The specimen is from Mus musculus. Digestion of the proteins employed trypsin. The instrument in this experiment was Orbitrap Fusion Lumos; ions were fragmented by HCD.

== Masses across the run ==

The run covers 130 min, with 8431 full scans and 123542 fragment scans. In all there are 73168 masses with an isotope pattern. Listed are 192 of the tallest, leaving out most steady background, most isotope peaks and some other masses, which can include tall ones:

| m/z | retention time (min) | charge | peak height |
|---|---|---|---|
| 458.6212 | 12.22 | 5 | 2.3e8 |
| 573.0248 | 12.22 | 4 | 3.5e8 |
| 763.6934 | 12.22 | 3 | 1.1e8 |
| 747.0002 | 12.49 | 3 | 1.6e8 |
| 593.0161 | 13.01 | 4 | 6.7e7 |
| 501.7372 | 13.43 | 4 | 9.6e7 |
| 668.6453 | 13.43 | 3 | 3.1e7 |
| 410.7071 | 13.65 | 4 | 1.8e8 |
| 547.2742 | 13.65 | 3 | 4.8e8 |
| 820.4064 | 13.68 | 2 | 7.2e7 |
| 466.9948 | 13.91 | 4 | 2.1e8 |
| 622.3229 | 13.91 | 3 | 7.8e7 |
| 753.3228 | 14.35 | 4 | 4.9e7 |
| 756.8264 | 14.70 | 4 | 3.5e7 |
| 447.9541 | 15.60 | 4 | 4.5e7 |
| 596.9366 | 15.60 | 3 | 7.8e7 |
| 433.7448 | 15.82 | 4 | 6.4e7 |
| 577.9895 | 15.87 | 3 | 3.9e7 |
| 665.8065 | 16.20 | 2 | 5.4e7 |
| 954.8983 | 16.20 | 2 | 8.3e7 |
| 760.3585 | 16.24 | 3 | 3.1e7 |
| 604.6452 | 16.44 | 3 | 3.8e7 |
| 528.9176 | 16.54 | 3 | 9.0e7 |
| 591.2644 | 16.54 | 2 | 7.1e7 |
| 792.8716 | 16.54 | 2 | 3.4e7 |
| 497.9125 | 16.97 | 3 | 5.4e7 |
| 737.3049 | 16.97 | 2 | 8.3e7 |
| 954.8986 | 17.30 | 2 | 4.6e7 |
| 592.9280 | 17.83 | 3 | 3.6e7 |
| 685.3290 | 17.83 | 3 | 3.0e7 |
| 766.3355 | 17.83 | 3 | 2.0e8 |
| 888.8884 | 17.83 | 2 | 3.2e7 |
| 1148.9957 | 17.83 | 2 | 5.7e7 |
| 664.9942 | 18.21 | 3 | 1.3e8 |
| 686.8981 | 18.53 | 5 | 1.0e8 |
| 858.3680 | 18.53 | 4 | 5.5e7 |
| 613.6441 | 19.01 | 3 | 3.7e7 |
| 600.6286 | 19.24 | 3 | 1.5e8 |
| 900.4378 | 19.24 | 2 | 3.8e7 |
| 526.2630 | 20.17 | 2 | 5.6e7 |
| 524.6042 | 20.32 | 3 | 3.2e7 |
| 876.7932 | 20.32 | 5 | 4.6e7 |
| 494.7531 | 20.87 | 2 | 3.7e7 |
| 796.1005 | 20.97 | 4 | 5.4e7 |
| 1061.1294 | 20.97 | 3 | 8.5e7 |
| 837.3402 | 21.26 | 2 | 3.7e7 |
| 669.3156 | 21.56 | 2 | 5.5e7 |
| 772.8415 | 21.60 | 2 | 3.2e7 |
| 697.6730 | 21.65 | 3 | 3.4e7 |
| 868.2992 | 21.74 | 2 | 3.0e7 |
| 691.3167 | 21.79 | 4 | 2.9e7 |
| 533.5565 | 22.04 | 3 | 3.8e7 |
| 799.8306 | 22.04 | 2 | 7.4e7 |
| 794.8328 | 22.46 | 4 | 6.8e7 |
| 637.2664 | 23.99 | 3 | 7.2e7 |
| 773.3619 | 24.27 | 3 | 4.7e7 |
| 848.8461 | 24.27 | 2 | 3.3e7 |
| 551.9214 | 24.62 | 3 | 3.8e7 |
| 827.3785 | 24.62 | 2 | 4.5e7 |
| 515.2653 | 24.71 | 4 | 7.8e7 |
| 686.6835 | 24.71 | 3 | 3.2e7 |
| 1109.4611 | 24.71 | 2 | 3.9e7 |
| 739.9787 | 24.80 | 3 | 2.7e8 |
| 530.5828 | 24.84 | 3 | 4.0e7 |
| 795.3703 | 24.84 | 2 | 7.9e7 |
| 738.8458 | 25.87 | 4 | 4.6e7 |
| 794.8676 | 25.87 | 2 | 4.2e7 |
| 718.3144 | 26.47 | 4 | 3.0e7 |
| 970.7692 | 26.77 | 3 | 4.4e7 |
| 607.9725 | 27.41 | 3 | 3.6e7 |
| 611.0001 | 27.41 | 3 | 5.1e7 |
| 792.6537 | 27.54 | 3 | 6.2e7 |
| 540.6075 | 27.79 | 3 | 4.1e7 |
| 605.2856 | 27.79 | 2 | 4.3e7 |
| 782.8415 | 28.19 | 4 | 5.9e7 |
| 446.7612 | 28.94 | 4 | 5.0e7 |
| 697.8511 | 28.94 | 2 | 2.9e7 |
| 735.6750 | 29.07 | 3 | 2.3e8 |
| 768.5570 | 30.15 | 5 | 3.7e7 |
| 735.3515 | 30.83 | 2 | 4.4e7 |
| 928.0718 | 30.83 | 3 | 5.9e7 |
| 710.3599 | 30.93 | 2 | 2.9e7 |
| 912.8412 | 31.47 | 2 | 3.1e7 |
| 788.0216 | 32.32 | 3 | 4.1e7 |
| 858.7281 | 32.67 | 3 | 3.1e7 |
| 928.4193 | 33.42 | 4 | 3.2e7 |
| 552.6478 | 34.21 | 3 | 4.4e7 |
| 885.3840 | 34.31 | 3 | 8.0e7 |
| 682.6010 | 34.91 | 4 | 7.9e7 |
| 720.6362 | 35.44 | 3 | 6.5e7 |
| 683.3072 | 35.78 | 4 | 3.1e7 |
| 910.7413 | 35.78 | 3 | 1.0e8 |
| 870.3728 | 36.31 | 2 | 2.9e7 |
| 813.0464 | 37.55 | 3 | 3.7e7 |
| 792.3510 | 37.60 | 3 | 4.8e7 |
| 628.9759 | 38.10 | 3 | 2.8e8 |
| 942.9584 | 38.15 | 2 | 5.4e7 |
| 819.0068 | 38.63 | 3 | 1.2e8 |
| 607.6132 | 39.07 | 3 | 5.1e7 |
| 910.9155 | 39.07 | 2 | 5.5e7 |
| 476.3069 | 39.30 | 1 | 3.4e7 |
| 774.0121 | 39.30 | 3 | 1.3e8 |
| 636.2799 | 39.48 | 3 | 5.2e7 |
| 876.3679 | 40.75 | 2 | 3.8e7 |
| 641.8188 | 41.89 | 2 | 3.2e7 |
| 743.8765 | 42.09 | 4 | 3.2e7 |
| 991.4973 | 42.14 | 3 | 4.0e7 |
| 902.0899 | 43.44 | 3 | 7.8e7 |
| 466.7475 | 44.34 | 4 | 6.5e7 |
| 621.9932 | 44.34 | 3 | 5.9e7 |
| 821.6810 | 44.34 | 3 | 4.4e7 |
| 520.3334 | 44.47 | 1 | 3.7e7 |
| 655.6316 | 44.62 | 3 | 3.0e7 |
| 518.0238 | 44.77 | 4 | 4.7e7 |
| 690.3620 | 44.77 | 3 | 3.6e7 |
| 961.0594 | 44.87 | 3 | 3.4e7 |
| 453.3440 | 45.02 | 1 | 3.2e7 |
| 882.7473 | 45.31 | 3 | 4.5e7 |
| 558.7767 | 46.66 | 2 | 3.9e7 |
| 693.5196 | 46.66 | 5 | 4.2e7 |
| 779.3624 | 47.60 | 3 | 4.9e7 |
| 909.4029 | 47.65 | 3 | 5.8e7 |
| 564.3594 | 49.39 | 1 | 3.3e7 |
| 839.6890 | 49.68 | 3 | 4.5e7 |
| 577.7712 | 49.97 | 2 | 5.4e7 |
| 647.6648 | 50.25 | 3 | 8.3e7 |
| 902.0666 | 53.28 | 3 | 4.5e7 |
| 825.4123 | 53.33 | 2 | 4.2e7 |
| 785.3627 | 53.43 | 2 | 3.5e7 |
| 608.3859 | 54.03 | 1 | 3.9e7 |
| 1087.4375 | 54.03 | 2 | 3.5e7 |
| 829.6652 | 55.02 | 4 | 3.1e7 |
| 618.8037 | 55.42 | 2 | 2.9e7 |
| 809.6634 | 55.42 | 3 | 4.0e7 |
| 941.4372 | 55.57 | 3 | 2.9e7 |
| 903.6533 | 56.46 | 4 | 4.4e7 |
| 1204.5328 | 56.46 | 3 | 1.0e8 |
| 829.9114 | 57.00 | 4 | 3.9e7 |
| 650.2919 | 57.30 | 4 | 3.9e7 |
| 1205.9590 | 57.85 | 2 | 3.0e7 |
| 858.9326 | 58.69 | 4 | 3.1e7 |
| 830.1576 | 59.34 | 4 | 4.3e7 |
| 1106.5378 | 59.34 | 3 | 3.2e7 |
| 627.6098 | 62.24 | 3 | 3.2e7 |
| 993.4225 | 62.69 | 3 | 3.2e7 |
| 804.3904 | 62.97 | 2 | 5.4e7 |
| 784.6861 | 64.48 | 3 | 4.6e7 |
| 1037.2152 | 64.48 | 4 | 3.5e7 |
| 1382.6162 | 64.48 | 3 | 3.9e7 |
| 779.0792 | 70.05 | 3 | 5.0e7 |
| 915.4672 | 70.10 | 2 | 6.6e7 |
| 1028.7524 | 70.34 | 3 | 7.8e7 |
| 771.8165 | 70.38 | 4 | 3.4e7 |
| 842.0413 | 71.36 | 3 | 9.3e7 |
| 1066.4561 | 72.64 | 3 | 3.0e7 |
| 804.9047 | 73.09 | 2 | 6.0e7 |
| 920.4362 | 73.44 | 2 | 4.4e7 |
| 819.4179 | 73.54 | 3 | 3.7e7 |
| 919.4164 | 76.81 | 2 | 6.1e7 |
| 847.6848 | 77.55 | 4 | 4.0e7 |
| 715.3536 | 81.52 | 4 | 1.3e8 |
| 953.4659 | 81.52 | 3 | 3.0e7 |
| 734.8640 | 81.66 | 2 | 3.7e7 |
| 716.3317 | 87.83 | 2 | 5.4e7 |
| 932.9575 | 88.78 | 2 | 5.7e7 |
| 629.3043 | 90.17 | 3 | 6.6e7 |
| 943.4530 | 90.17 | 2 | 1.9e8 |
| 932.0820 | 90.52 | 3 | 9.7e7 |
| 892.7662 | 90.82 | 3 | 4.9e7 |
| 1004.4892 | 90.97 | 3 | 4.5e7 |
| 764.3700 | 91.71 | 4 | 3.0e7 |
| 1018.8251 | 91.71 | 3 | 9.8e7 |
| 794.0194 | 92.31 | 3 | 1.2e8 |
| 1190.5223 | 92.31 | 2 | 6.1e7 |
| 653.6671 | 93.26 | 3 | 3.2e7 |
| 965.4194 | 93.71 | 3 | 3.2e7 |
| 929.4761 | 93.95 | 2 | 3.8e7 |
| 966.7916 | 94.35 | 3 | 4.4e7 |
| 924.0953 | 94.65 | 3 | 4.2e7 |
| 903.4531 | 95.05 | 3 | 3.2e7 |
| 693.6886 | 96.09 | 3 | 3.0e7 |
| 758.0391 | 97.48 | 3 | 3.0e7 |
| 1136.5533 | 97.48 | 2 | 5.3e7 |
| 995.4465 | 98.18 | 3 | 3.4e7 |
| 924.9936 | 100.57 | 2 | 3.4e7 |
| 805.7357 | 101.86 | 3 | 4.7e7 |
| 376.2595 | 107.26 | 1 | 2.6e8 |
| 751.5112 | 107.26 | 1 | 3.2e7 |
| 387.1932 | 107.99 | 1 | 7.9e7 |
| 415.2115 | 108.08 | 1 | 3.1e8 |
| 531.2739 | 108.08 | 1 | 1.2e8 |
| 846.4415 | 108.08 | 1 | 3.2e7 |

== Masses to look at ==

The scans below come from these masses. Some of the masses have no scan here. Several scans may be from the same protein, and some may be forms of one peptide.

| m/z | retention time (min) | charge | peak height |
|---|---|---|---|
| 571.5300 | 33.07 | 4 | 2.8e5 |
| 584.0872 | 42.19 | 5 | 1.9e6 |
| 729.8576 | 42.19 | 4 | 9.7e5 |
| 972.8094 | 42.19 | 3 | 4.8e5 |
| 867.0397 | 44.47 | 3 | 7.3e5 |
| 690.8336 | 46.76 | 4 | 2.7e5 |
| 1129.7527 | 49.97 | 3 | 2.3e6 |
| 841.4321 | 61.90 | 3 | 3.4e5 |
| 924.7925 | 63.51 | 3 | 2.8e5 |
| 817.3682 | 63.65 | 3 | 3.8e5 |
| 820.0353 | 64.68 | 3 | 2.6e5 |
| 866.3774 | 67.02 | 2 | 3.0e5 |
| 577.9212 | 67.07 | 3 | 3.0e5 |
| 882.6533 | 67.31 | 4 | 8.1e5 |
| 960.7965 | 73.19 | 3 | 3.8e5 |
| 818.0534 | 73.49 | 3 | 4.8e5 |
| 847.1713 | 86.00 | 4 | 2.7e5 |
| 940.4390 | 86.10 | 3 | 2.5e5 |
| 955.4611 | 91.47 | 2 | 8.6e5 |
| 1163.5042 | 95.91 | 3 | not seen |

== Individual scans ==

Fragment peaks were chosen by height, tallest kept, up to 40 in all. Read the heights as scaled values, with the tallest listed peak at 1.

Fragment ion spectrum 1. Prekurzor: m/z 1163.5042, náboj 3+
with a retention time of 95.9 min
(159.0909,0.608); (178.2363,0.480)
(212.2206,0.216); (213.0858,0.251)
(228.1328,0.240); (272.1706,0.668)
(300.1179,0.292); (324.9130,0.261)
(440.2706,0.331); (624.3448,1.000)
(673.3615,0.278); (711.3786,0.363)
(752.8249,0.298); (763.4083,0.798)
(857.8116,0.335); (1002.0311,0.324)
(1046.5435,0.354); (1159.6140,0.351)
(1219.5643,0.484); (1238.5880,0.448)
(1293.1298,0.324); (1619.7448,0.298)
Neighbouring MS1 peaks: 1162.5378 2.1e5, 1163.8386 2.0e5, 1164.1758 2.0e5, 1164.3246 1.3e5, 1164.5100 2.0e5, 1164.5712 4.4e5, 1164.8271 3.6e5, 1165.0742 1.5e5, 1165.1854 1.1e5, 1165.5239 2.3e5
Peak identities:
y2 272.1706
y6 624.3448
y7 711.3786
y16++ 857.8116
b7 763.4083
b9 1046.5435
b10 1159.6140
b11++ 673.3615
internal PD 213.0858
internal PSD 300.1179
imm. W 159.0909
Best candidate: LLEQAHAPWLWDAWGPDS(+79.97)PSDS(+79.97)SASPSPAPR (prob. 0.35); else LLEQAHAPWLWDAWGPDS(+79.97)PSDSS(+79.97)ASPSPAPR (prob. 0.15); else LLEQAHAPWLWDAWGPDS(+79.97)PS(+79.97)DSSASPSPAPR (prob. 0.10); else LLEQAHAPWLWDAWGPDSPS(+79.97)DS(+79.97)SASPSPAPR (prob. 0.10)
The doubt is over which residue is modified.
Source protein: Centriole, cilia and spindle-associated protein (Ccsap, Q8QZT2), if the peptide is right

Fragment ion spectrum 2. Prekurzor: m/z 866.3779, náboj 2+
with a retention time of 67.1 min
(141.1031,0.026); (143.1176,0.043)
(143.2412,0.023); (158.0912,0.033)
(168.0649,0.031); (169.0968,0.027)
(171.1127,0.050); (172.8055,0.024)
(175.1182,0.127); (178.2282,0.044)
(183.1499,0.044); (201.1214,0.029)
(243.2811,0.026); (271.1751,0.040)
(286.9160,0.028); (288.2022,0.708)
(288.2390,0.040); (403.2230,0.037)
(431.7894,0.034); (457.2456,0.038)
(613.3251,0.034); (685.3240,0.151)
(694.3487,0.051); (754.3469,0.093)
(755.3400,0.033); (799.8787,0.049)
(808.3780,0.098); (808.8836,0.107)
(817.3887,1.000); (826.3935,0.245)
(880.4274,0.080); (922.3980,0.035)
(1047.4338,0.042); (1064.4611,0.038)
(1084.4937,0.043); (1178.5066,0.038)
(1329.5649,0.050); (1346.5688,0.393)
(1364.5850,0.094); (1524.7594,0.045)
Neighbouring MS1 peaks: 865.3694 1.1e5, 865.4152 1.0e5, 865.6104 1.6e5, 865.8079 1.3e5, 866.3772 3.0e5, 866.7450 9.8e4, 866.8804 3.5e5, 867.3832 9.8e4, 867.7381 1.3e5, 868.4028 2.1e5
Peak identities:
y1 175.1182
y2 288.2022
y6 694.3487
y7 880.4274
y8 1047.4338
b2 171.1127
b6 685.3240
y1-NH3 158.0912
y2-NH3 271.1751
b7-H3PO4 754.3469
b12-H3PO4 1346.5688
a2 143.1176
precursor-H3PO4++ 817.3887
Best candidate: GLERNDS(+79.97)WGSFDLR (prob. 0.99)
Source protein: FMR1-interacting protein NUFIP2 (Nufip2, Q5F2E7)

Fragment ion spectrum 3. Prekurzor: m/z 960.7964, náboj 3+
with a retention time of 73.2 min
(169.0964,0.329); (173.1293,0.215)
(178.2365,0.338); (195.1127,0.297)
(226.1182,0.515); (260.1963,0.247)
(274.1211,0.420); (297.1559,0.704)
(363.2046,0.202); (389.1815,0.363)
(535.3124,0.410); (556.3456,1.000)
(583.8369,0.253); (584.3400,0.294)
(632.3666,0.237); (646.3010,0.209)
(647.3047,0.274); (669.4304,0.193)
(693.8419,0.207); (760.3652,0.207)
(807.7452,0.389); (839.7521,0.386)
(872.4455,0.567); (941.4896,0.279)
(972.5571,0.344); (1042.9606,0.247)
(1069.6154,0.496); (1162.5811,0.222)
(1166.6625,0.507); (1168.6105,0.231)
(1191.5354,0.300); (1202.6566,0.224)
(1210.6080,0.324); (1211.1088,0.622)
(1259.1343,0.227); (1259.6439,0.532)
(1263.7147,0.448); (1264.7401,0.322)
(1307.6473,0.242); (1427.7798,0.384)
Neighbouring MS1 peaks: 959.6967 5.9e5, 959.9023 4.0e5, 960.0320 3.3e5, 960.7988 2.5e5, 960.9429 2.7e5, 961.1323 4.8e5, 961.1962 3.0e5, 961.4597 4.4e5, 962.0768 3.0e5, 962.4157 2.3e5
Peak identities:
y2 260.1963
y5 556.3456
y6 669.4304
y10 1202.6566
y12 1427.7798
b2 274.1211
Best candidate: LC(+57.02)Y(+79.97)NSNHENLKPQYLEQLPAQLK (prob. 0.75); else LC(+57.02)YNS(+79.97)NHENLKPQYLEQLPAQLK (prob. 0.15)
The doubt is over which residue is modified.
Source protein: Glutathione S-transferase Mu 5 (Gstm5, P48774)

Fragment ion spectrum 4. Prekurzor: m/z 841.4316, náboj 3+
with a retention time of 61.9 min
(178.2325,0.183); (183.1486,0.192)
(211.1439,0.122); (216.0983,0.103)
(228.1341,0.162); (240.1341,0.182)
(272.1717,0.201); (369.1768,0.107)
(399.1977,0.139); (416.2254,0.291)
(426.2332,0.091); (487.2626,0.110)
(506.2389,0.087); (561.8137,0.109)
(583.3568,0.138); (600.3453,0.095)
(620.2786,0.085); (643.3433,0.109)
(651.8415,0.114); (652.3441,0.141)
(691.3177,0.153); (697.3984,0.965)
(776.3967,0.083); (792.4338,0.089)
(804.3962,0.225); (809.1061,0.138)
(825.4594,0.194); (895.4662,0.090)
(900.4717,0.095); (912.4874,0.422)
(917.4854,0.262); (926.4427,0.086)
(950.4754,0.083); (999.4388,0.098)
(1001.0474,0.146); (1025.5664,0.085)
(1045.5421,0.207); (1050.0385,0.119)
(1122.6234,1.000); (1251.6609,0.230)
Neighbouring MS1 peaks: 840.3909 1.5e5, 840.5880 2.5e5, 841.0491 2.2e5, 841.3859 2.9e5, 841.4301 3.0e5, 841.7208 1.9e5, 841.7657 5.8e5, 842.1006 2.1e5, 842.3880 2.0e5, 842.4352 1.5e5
Peak identities:
y4 416.2254
y5 487.2626
y6 600.3453
y7 697.3984
y8 825.4594
y9 912.4874
y10 1025.5664
y11 1122.6234
y11++ 561.8137
y12 1251.6609
y4-NH3 399.1977
y9-NH3 895.4662
b3-H3PO4 240.1341
b4-H3PO4 369.1768
b5-H3PO4 506.2389
b6-H3PO4 620.2786
b7-H3PO4 691.3177
b8-H3PO4 804.3962
b9-H3PO4 917.4854
b10-H3PO4 1045.5421
b12-H3PO4++ 651.8415
internal PL-CO 183.1486
internal PL 211.1439
internal SQ 216.0983
internal PLSQ 426.2332
b12-H3PO4++ isotope 652.3441
Best candidate: GLS(+79.97)EHNALLQKEPLSQPLAPGSR (prob. 0.99)
Source protein: Voltage-dependent N-type calcium channel subunit alpha-1B (Cacna1b, O55017)

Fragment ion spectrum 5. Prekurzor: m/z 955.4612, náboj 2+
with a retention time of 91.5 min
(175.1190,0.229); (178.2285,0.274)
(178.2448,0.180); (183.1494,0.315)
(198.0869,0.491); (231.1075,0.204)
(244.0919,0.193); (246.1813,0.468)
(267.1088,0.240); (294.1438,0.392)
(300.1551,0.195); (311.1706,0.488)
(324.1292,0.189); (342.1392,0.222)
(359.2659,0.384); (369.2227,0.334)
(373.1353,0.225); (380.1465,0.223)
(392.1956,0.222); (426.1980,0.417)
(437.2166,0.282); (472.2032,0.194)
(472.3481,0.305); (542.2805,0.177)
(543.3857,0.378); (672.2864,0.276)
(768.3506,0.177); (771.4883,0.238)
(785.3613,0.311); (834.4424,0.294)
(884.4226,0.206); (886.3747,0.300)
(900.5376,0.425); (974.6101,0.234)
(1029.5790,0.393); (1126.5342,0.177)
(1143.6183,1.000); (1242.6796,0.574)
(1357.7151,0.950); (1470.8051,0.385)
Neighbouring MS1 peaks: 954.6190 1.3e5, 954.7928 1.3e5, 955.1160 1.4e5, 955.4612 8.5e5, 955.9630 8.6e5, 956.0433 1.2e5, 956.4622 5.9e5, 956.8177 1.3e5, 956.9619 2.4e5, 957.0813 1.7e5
Peak identities:
y2 246.1813
y3 359.2659
y4 472.3481
y5 543.3857
y7 771.4883
y8 900.5376
y9 1029.5790
y10 1143.6183
y11 1242.6796
y12 1357.7151
y13 1470.8051
y15-H3PO4++ 834.4424
b4-H3PO4 342.1392
internal NE 244.0919
internal VEA 300.1551
internal NEE 373.1353
internal VNEE 472.2032
Best candidate: GSS(+79.97)QLDVNEEVEALIVK (prob. 0.90); else GS(+79.97)SQLDVNEEVEALIVK (prob. 0.10)
The doubt is over which residue is modified.
Source protein: Multidrug resistance-associated protein 1 (Abcc1, O35379)

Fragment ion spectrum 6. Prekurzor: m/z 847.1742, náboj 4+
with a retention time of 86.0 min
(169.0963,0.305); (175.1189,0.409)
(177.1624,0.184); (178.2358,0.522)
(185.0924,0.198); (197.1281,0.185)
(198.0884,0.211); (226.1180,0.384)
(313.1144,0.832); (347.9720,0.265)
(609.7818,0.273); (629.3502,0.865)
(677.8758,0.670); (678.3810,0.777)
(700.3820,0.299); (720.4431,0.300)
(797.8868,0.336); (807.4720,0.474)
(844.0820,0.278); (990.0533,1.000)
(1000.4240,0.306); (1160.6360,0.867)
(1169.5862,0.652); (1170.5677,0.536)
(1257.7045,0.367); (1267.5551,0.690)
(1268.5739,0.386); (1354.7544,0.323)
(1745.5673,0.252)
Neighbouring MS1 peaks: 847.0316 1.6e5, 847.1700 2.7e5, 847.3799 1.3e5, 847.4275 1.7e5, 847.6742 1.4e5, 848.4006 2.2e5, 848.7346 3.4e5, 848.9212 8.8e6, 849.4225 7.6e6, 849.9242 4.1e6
Peak identities:
y1 175.1189
y6 720.4431
y7 807.4720
y11 1160.6360
y12 1257.7045
y12++ 629.3502
y13 1354.7544
y13++ 677.8758
b2 169.0963
b7 700.3820
internal PGA 226.1180
y13++ isotope 678.3810
Best candidate: APPSPHIAPS(+79.97)PWGPSSPTGQPPPGAQSSVVIFR with an M+2 precursor (prob. 0.55); else APPSPHIAPSPWGPSS(+79.97)PTGQPPPGAQSSVVIFR with an M+2 precursor (prob. 0.15); else APPS(+79.97)PHIAPSPWGPSSPTGQPPPGAQSSVVIFR with an M+2 precursor (prob. 0.10)
The doubt is over which residue is modified.
Source protein: PH and SEC7 domain-containing protein 1 (Psd, Q5DTT2), if the peptide is right

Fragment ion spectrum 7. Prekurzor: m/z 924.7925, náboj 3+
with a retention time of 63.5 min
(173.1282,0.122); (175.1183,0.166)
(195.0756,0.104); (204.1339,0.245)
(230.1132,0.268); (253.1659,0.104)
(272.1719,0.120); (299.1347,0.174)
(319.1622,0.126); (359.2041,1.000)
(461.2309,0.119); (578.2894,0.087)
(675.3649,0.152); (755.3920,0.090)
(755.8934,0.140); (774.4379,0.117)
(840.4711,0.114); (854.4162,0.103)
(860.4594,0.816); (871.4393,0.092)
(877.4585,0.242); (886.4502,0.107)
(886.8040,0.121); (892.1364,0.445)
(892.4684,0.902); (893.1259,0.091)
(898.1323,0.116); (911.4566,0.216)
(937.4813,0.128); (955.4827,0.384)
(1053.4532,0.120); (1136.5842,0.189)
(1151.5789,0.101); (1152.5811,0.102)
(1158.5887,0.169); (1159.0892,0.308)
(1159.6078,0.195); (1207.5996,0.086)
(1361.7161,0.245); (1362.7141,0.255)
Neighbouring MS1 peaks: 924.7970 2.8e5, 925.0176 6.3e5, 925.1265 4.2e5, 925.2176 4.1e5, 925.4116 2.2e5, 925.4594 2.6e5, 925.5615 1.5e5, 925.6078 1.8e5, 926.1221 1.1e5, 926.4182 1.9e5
Peak identities:
y1 175.1183
y3 359.2041
y8 871.4393
y16++ 755.3920
y18++ 860.4594
b9 1053.4532
b24++ 1207.5996
y8-NH3 854.4162
b2-NH3 253.1659
b9-H3PO4 955.4827
b24-H3PO4++ 1158.5887
precursor-H3PO4+++ 892.1364
y16++ isotope 755.8934
precursor-H3PO4+++ isotope 892.4684
b24-H3PO4++ isotope 1159.0892
Best candidate: LRLEAS(+79.97)TSDPLPAGGGSVLPGSRDPSR (prob. 0.25); else LRLEASTS(+79.97)DPLPAGGGSVLPGSRDPSR (prob. 0.20); else LRLEAST(+79.97)SDPLPAGGGSVLPGSRDPSR (prob. 0.15)
The doubt is over which residue is modified.
Source protein: PH and SEC7 domain-containing protein 1 (Psd, Q5DTT2), if the peptide is right

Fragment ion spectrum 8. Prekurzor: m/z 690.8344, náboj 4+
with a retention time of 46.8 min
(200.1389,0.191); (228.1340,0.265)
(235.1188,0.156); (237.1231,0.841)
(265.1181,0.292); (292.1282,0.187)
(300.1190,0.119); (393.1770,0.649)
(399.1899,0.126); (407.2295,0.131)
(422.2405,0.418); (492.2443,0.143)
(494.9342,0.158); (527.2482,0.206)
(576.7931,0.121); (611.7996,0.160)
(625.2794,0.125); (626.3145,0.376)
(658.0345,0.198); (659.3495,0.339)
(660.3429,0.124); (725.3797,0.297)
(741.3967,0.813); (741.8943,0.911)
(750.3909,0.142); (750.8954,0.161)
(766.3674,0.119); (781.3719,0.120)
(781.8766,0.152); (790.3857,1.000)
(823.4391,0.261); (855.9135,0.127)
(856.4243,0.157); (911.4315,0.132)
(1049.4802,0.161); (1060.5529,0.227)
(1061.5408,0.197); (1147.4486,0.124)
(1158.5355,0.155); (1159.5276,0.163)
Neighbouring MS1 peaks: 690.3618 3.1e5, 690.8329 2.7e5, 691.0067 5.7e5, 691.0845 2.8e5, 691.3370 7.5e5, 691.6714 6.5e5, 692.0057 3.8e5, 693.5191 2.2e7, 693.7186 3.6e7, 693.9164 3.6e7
Peak identities:
y3 407.2295
y9 1147.4486
b4 399.1899
b6 626.3145
b7 725.3797
y9-H3PO4 1049.4802
y14-H3PO4++ 855.9135
Best candidate: VPSDVQVVQYQELKPDHSHS(+79.97)PYK (prob. 0.75); else VPSDVQVVQYQELKPDHS(+79.97)HSPYK (prob. 0.10)
The doubt is over which residue is modified.
Source protein: Multiple C2 and transmembrane domain-containing protein 1 (Mctp1, E9PV86)

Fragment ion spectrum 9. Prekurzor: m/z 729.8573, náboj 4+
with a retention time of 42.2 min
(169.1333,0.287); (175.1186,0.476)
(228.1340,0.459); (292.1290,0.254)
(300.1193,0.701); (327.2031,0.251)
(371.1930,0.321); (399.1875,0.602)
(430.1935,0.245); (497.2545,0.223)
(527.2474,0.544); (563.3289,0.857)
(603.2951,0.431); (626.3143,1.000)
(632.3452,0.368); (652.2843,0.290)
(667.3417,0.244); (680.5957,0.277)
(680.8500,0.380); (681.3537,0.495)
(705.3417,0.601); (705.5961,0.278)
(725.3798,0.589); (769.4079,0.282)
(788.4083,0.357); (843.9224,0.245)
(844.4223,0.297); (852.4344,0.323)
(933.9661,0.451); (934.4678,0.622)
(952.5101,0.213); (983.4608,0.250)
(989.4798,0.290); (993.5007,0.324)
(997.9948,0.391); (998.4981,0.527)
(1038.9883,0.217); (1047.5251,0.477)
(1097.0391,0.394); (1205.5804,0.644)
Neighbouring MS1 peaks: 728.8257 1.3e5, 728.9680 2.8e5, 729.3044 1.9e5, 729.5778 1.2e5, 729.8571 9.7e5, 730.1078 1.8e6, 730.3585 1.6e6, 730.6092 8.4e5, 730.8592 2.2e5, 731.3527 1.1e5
Peak identities:
y1 175.1186
y4 563.3289
y10++ 652.2843
b4 399.1875
b6 626.3143
b7 725.3798
b9 952.5101
y5-H3PO4 632.3452
y6-H3PO4 769.4079
y8-H3PO4 993.5007
y8-H3PO4++ 497.2545
y10-H3PO4 1205.5804
y10-H3PO4++ 603.2951
y11-H3PO4++ 667.3417
y13-H3PO4++ 788.4083
y14-H3PO4++ 852.4344
y15-H3PO4++ 933.9661
y16-H3PO4++ 997.9948
y17-H3PO4++ 1047.5251
a2 169.1333
a4 371.1930
internal VQ 228.1340
internal QY 292.1290
internal PSD 300.1193
internal VQV 327.2031
internal SDVQ 430.1935
internal PSDVQ 527.2474
y15-H3PO4++ isotope 934.4678
y16-H3PO4++ isotope 998.4981
Best candidate: VPSDVQVVQYQELKPDHSHS(+79.97)PYKR (prob. 0.98)
Source protein: Multiple C2 and transmembrane domain-containing protein 1 (Mctp1, E9PV86)

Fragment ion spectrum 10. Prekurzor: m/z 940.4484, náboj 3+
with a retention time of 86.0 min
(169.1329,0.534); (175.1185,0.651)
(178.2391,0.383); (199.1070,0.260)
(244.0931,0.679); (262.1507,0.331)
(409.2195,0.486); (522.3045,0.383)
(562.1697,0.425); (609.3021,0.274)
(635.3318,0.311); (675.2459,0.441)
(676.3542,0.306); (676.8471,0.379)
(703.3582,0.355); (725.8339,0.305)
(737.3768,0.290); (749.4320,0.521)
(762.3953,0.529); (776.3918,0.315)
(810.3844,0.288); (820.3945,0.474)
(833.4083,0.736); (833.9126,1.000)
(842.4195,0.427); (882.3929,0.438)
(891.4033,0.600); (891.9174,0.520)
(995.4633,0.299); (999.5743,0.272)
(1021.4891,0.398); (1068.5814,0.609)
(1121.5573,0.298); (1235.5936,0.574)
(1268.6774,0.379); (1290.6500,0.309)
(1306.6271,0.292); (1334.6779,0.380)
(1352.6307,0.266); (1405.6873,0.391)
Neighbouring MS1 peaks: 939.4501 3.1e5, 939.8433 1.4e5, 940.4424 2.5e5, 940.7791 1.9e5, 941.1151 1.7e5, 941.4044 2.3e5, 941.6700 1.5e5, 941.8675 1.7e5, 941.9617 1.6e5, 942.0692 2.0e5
Peak identities:
y1 175.1185
y6 762.3953
y8 1021.4891
y10 1235.5936
y11 1334.6779
y12 1405.6873
y12++ 703.3582
b5 562.1697
b6 675.2459
y10-H2O++ 609.3021
b18-NH3++ 891.4033
Best candidate: GHS(+79.97)AEIPVGQSGTLAVDVQMQNMTLR (prob. 0.90)
Source protein: Voltage-dependent N-type calcium channel subunit alpha-1B (Cacna1b, O55017)

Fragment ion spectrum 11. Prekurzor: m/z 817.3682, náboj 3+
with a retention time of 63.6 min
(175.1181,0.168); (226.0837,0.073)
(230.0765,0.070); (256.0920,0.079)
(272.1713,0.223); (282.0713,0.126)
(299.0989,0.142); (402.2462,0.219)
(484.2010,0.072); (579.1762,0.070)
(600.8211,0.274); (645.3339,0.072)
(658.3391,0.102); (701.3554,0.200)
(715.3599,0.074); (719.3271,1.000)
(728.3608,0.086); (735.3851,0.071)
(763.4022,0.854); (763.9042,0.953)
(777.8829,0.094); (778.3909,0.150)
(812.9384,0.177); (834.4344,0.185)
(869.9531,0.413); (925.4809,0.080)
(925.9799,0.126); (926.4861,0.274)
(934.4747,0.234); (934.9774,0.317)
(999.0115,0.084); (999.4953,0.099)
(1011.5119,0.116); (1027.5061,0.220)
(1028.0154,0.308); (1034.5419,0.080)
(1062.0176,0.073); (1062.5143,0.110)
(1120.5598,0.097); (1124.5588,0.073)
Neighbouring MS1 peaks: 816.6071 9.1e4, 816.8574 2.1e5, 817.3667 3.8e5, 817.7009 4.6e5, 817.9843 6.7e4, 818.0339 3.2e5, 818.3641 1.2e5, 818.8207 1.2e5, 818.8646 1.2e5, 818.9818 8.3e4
Peak identities:
y1 175.1181
y3 402.2462
y6 701.3554
y10++ 600.8211
y11++ 658.3391
y13++ 763.4022
y14++ 812.9384
y15++ 869.9531
y16++ 934.4747
y17++ 999.0115
y18++ 1027.5061
b2 230.0765
y16-H2O++ 925.4809
y16-NH3++ 925.9799
y19-H3PO4++ 1062.0176
b3-H3PO4 299.0989
y13++ isotope 763.9042
y16-NH3++ isotope 926.4861
y16++ isotope 934.9774
y18++ isotope 1028.0154
y19-H3PO4++ isotope 1062.5143
Best candidate: NDS(+79.97)GEENVPLDLTREPSDNLR (prob. 0.99)
Source protein: Rapamycin-insensitive companion of mTOR (Rictor, Q6QI06)

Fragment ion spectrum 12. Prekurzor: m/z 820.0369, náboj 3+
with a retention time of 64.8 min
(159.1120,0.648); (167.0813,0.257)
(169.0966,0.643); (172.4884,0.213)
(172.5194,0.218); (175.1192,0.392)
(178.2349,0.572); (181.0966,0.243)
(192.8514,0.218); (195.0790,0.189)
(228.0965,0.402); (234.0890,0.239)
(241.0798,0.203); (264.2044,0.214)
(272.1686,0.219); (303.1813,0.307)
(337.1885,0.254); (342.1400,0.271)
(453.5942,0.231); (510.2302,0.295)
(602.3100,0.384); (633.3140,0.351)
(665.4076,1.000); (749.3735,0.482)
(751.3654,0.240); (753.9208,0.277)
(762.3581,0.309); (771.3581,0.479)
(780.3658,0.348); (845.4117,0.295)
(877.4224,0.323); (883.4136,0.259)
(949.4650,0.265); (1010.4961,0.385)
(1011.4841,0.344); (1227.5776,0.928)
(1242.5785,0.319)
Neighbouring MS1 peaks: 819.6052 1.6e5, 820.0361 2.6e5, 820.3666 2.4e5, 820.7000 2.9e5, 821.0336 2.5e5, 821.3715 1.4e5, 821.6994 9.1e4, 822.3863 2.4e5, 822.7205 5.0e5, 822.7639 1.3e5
Peak identities:
y1 175.1192
y2 303.1813
y5 602.3100
y6 749.3735
y7 877.4224
y15++ 845.4117
y11-NH3 1242.5785
b2-H3PO4 169.0966
Best candidate: S(+79.97)VC(+57.02)TLQITDTTGSHQFPAMQR (prob. 0.75); else SVC(+57.02)T(+79.97)LQITDTTGSHQFPAMQR (prob. 0.10)
The doubt is over which residue is modified.
Source protein: GTP-binding protein Di-Ras1 (Diras1, Q91Z61)

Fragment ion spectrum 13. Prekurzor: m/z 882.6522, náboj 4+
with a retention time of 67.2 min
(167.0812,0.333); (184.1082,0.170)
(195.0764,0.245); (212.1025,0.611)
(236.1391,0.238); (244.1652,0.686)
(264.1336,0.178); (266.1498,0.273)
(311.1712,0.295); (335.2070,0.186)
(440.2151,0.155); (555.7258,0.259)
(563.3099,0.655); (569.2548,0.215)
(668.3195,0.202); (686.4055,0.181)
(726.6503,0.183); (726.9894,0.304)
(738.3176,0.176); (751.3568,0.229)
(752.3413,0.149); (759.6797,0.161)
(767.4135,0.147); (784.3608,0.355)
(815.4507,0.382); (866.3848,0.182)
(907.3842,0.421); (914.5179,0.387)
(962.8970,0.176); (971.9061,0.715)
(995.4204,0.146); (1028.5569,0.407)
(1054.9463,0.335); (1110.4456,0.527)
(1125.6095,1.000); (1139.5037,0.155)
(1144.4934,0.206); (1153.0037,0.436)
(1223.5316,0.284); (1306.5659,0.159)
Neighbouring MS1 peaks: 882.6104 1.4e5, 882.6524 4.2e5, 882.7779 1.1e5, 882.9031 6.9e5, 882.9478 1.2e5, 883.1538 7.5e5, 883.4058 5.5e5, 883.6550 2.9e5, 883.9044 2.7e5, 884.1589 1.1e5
Peak identities:
y2 244.1652
y6 686.4055
y7 815.4507
y8 914.5179
y9 1028.5569
y10 1125.6095
y10++ 563.3099
b6 738.3176
b7 866.3848
b8 995.4204
b9 1110.4456
b9++ 555.7258
b10 1223.5316
b13++ 784.3608
b15++ 907.3842
b16++ 971.9061
b11-H2O 1306.5659
b16-H2O++ 962.8970
b18-H3PO4++ 1054.9463
b20-H3PO4++ 1153.0037
internal PN-CO 184.1082
internal PN 212.1025
internal VPN 311.1712
internal PNVE 440.2151
internal PNVEE 569.2548
internal PNVEEV 668.3195
Best candidate: GHREEEQEDLTKDMDEPS(+79.97)PVPNVEEVTLPK (prob. 0.99)
Source protein: SWI/SNF complex subunit SMARCC2 (Smarcc2, Q6PDG5)

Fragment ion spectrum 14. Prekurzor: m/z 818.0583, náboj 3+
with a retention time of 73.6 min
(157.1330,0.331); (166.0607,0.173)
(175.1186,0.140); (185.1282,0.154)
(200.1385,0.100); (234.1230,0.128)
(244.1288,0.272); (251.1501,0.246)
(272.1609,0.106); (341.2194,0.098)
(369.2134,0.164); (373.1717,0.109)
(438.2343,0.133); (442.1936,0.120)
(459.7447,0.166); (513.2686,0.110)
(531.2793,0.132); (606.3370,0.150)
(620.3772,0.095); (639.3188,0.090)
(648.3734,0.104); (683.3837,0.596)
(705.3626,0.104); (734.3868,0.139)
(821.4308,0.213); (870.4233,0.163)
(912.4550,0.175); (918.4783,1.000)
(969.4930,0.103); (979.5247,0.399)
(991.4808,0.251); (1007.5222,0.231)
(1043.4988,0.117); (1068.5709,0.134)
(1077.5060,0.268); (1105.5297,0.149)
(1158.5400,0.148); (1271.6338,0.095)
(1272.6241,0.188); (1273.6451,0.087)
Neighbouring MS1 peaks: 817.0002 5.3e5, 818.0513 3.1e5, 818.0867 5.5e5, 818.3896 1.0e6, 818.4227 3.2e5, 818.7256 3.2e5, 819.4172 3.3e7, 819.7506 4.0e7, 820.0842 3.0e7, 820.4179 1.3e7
Peak identities:
y1 175.1186
y5 606.3370
y6 734.3868
y7 821.4308
y8 918.4783
y8++ 459.7447
b2 185.1282
y12-H3PO4 1272.6241
a2 157.1330
Best candidate: ALFDYDKTKDS(+79.97)GLPSQGLNFR (prob. 0.75); else ALFDYDKT(+79.97)KDSGLPSQGLNFR (prob. 0.05); else ALFDY(+79.97)DKTKDSGLPSQGLNFR (prob. 0.05)
The doubt is over which residue is modified.
Source protein: Disks large homolog 1 (Dlg1, Q811D0)

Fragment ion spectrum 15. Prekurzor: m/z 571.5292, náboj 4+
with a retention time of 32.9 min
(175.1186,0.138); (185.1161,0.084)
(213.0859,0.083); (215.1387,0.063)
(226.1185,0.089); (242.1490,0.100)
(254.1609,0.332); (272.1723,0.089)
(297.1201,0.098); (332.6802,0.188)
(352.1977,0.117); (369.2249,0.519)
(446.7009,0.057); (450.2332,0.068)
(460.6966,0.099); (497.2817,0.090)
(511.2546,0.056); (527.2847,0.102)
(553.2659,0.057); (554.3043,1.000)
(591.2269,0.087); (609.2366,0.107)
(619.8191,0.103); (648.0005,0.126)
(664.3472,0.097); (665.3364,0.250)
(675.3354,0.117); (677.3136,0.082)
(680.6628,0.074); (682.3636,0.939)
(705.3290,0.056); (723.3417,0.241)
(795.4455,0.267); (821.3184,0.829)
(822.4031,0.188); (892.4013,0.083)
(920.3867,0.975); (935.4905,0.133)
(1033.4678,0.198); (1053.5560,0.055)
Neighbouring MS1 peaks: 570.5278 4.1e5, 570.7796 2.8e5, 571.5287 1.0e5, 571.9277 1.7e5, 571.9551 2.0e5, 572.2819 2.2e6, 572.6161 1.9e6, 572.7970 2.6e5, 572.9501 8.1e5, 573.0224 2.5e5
Peak identities: none made
Best candidate: no confident match

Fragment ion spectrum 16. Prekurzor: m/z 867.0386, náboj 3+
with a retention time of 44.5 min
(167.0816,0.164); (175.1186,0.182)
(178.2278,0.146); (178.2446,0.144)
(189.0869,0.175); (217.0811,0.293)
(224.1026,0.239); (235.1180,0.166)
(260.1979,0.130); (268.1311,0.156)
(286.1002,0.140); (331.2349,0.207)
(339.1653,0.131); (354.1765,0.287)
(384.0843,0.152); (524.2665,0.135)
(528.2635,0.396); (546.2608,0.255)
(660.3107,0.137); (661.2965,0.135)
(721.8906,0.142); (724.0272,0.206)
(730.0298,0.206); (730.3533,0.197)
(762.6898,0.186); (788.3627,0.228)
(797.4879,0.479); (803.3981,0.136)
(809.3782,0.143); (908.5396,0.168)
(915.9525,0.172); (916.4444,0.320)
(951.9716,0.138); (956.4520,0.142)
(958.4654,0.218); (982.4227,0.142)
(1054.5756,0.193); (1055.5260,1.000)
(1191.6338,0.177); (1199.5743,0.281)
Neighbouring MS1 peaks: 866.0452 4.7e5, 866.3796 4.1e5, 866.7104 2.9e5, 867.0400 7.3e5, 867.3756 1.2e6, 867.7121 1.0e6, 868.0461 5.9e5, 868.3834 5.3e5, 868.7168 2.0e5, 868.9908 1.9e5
Peak identities:
y2 260.1979
y3 331.2349
y7 797.4879
y9 1054.5756
y10 1191.6338
y16++ 916.4444
b2 217.0811
b3 384.0843
b3-H3PO4 286.1002
a2 189.0869
internal QPQ 354.1765
Best candidate: SES(+79.97)PTADSDAS(+79.97)SLHEQPQQIAIK (prob. 0.30); else SES(+79.97)PTADSDASS(+79.97)LHEQPQQIAIK (prob. 0.25); else SES(+79.97)PTADS(+79.97)DASSLHEQPQQIAIK (prob. 0.20)
The doubt is over which residue is modified.
Source protein: Microfibrillar-associated protein 3-like (Mfap3l, Q9D3X9), if the peptide is right

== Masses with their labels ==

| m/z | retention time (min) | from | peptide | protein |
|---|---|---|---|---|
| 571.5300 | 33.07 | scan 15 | unlabelled | - |
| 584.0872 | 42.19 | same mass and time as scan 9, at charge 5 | VPSDVQVVQYQELKPDHSHS(+79.97)PYKR | Mctp1 |
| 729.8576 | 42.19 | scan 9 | VPSDVQVVQYQELKPDHSHS(+79.97)PYKR | Mctp1 |
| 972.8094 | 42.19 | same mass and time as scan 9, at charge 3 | VPSDVQVVQYQELKPDHSHS(+79.97)PYKR | Mctp1 |
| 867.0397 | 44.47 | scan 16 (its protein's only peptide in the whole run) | SES(+79.97)PTADSDAS(+79.97)SLHEQPQQIAIK (only a guess) | Mfap3l, if the peptide is right (rests on one peptide) |
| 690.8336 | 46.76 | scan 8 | VPSDVQVVQYQELKPDHSHS(+79.97)PYK (site uncertain) | Mctp1 |
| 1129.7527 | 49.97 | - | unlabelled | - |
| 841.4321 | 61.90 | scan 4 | GLS(+79.97)EHNALLQKEPLSQPLAPGSR | Cacna1b |
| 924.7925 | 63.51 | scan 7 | LRLEAS(+79.97)TSDPLPAGGGSVLPGSRDPSR (only a guess) | Psd, if the peptide is right |
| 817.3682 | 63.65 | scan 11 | NDS(+79.97)GEENVPLDLTREPSDNLR | Rictor |
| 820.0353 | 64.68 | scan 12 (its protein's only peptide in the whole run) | S(+79.97)VC(+57.02)TLQITDTTGSHQFPAMQR (site uncertain) | Diras1 (rests on one peptide) |
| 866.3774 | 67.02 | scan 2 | GLERNDS(+79.97)WGSFDLR | Nufip2 |
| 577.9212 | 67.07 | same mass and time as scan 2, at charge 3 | GLERNDS(+79.97)WGSFDLR | Nufip2 |
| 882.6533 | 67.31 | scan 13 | GHREEEQEDLTKDMDEPS(+79.97)PVPNVEEVTLPK | Smarcc2 |
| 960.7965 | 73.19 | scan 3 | LC(+57.02)Y(+79.97)NSNHENLKPQYLEQLPAQLK (site uncertain) | Gstm5 |
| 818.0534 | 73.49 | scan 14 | ALFDYDKTKDS(+79.97)GLPSQGLNFR (site uncertain) | Dlg1 |
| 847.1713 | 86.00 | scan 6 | APPSPHIAPS(+79.97)PWGPSSPTGQPPPGAQSSVVIFR with an M+2 precursor (uncertain) | Psd, if the peptide is right |
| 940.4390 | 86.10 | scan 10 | GHS(+79.97)AEIPVGQSGTLAVDVQMQNMTLR | Cacna1b |
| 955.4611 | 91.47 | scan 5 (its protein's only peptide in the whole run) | GSS(+79.97)QLDVNEEVEALIVK (site uncertain) | Abcc1 (rests on one peptide) |
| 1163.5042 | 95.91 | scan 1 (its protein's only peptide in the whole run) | LLEQAHAPWLWDAWGPDS(+79.97)PSDS(+79.97)SASPSPAPR (only a guess) | Ccsap, if the peptide is right (rests on one peptide) |

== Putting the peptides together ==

- Scans 4 and 10: 2 peptides of Voltage-dependent N-type calcium channel subunit alpha-1B (Cacna1b, O55017). These scans cover residues 1949-1974 and 2219-2241 of its 2327 residues.
- Scans 8 and 9: 2 peptides of Multiple C2 and transmembrane domain-containing protein 1 (Mctp1, E9PV86). These scans cover residues 922-945 of its 951 residues.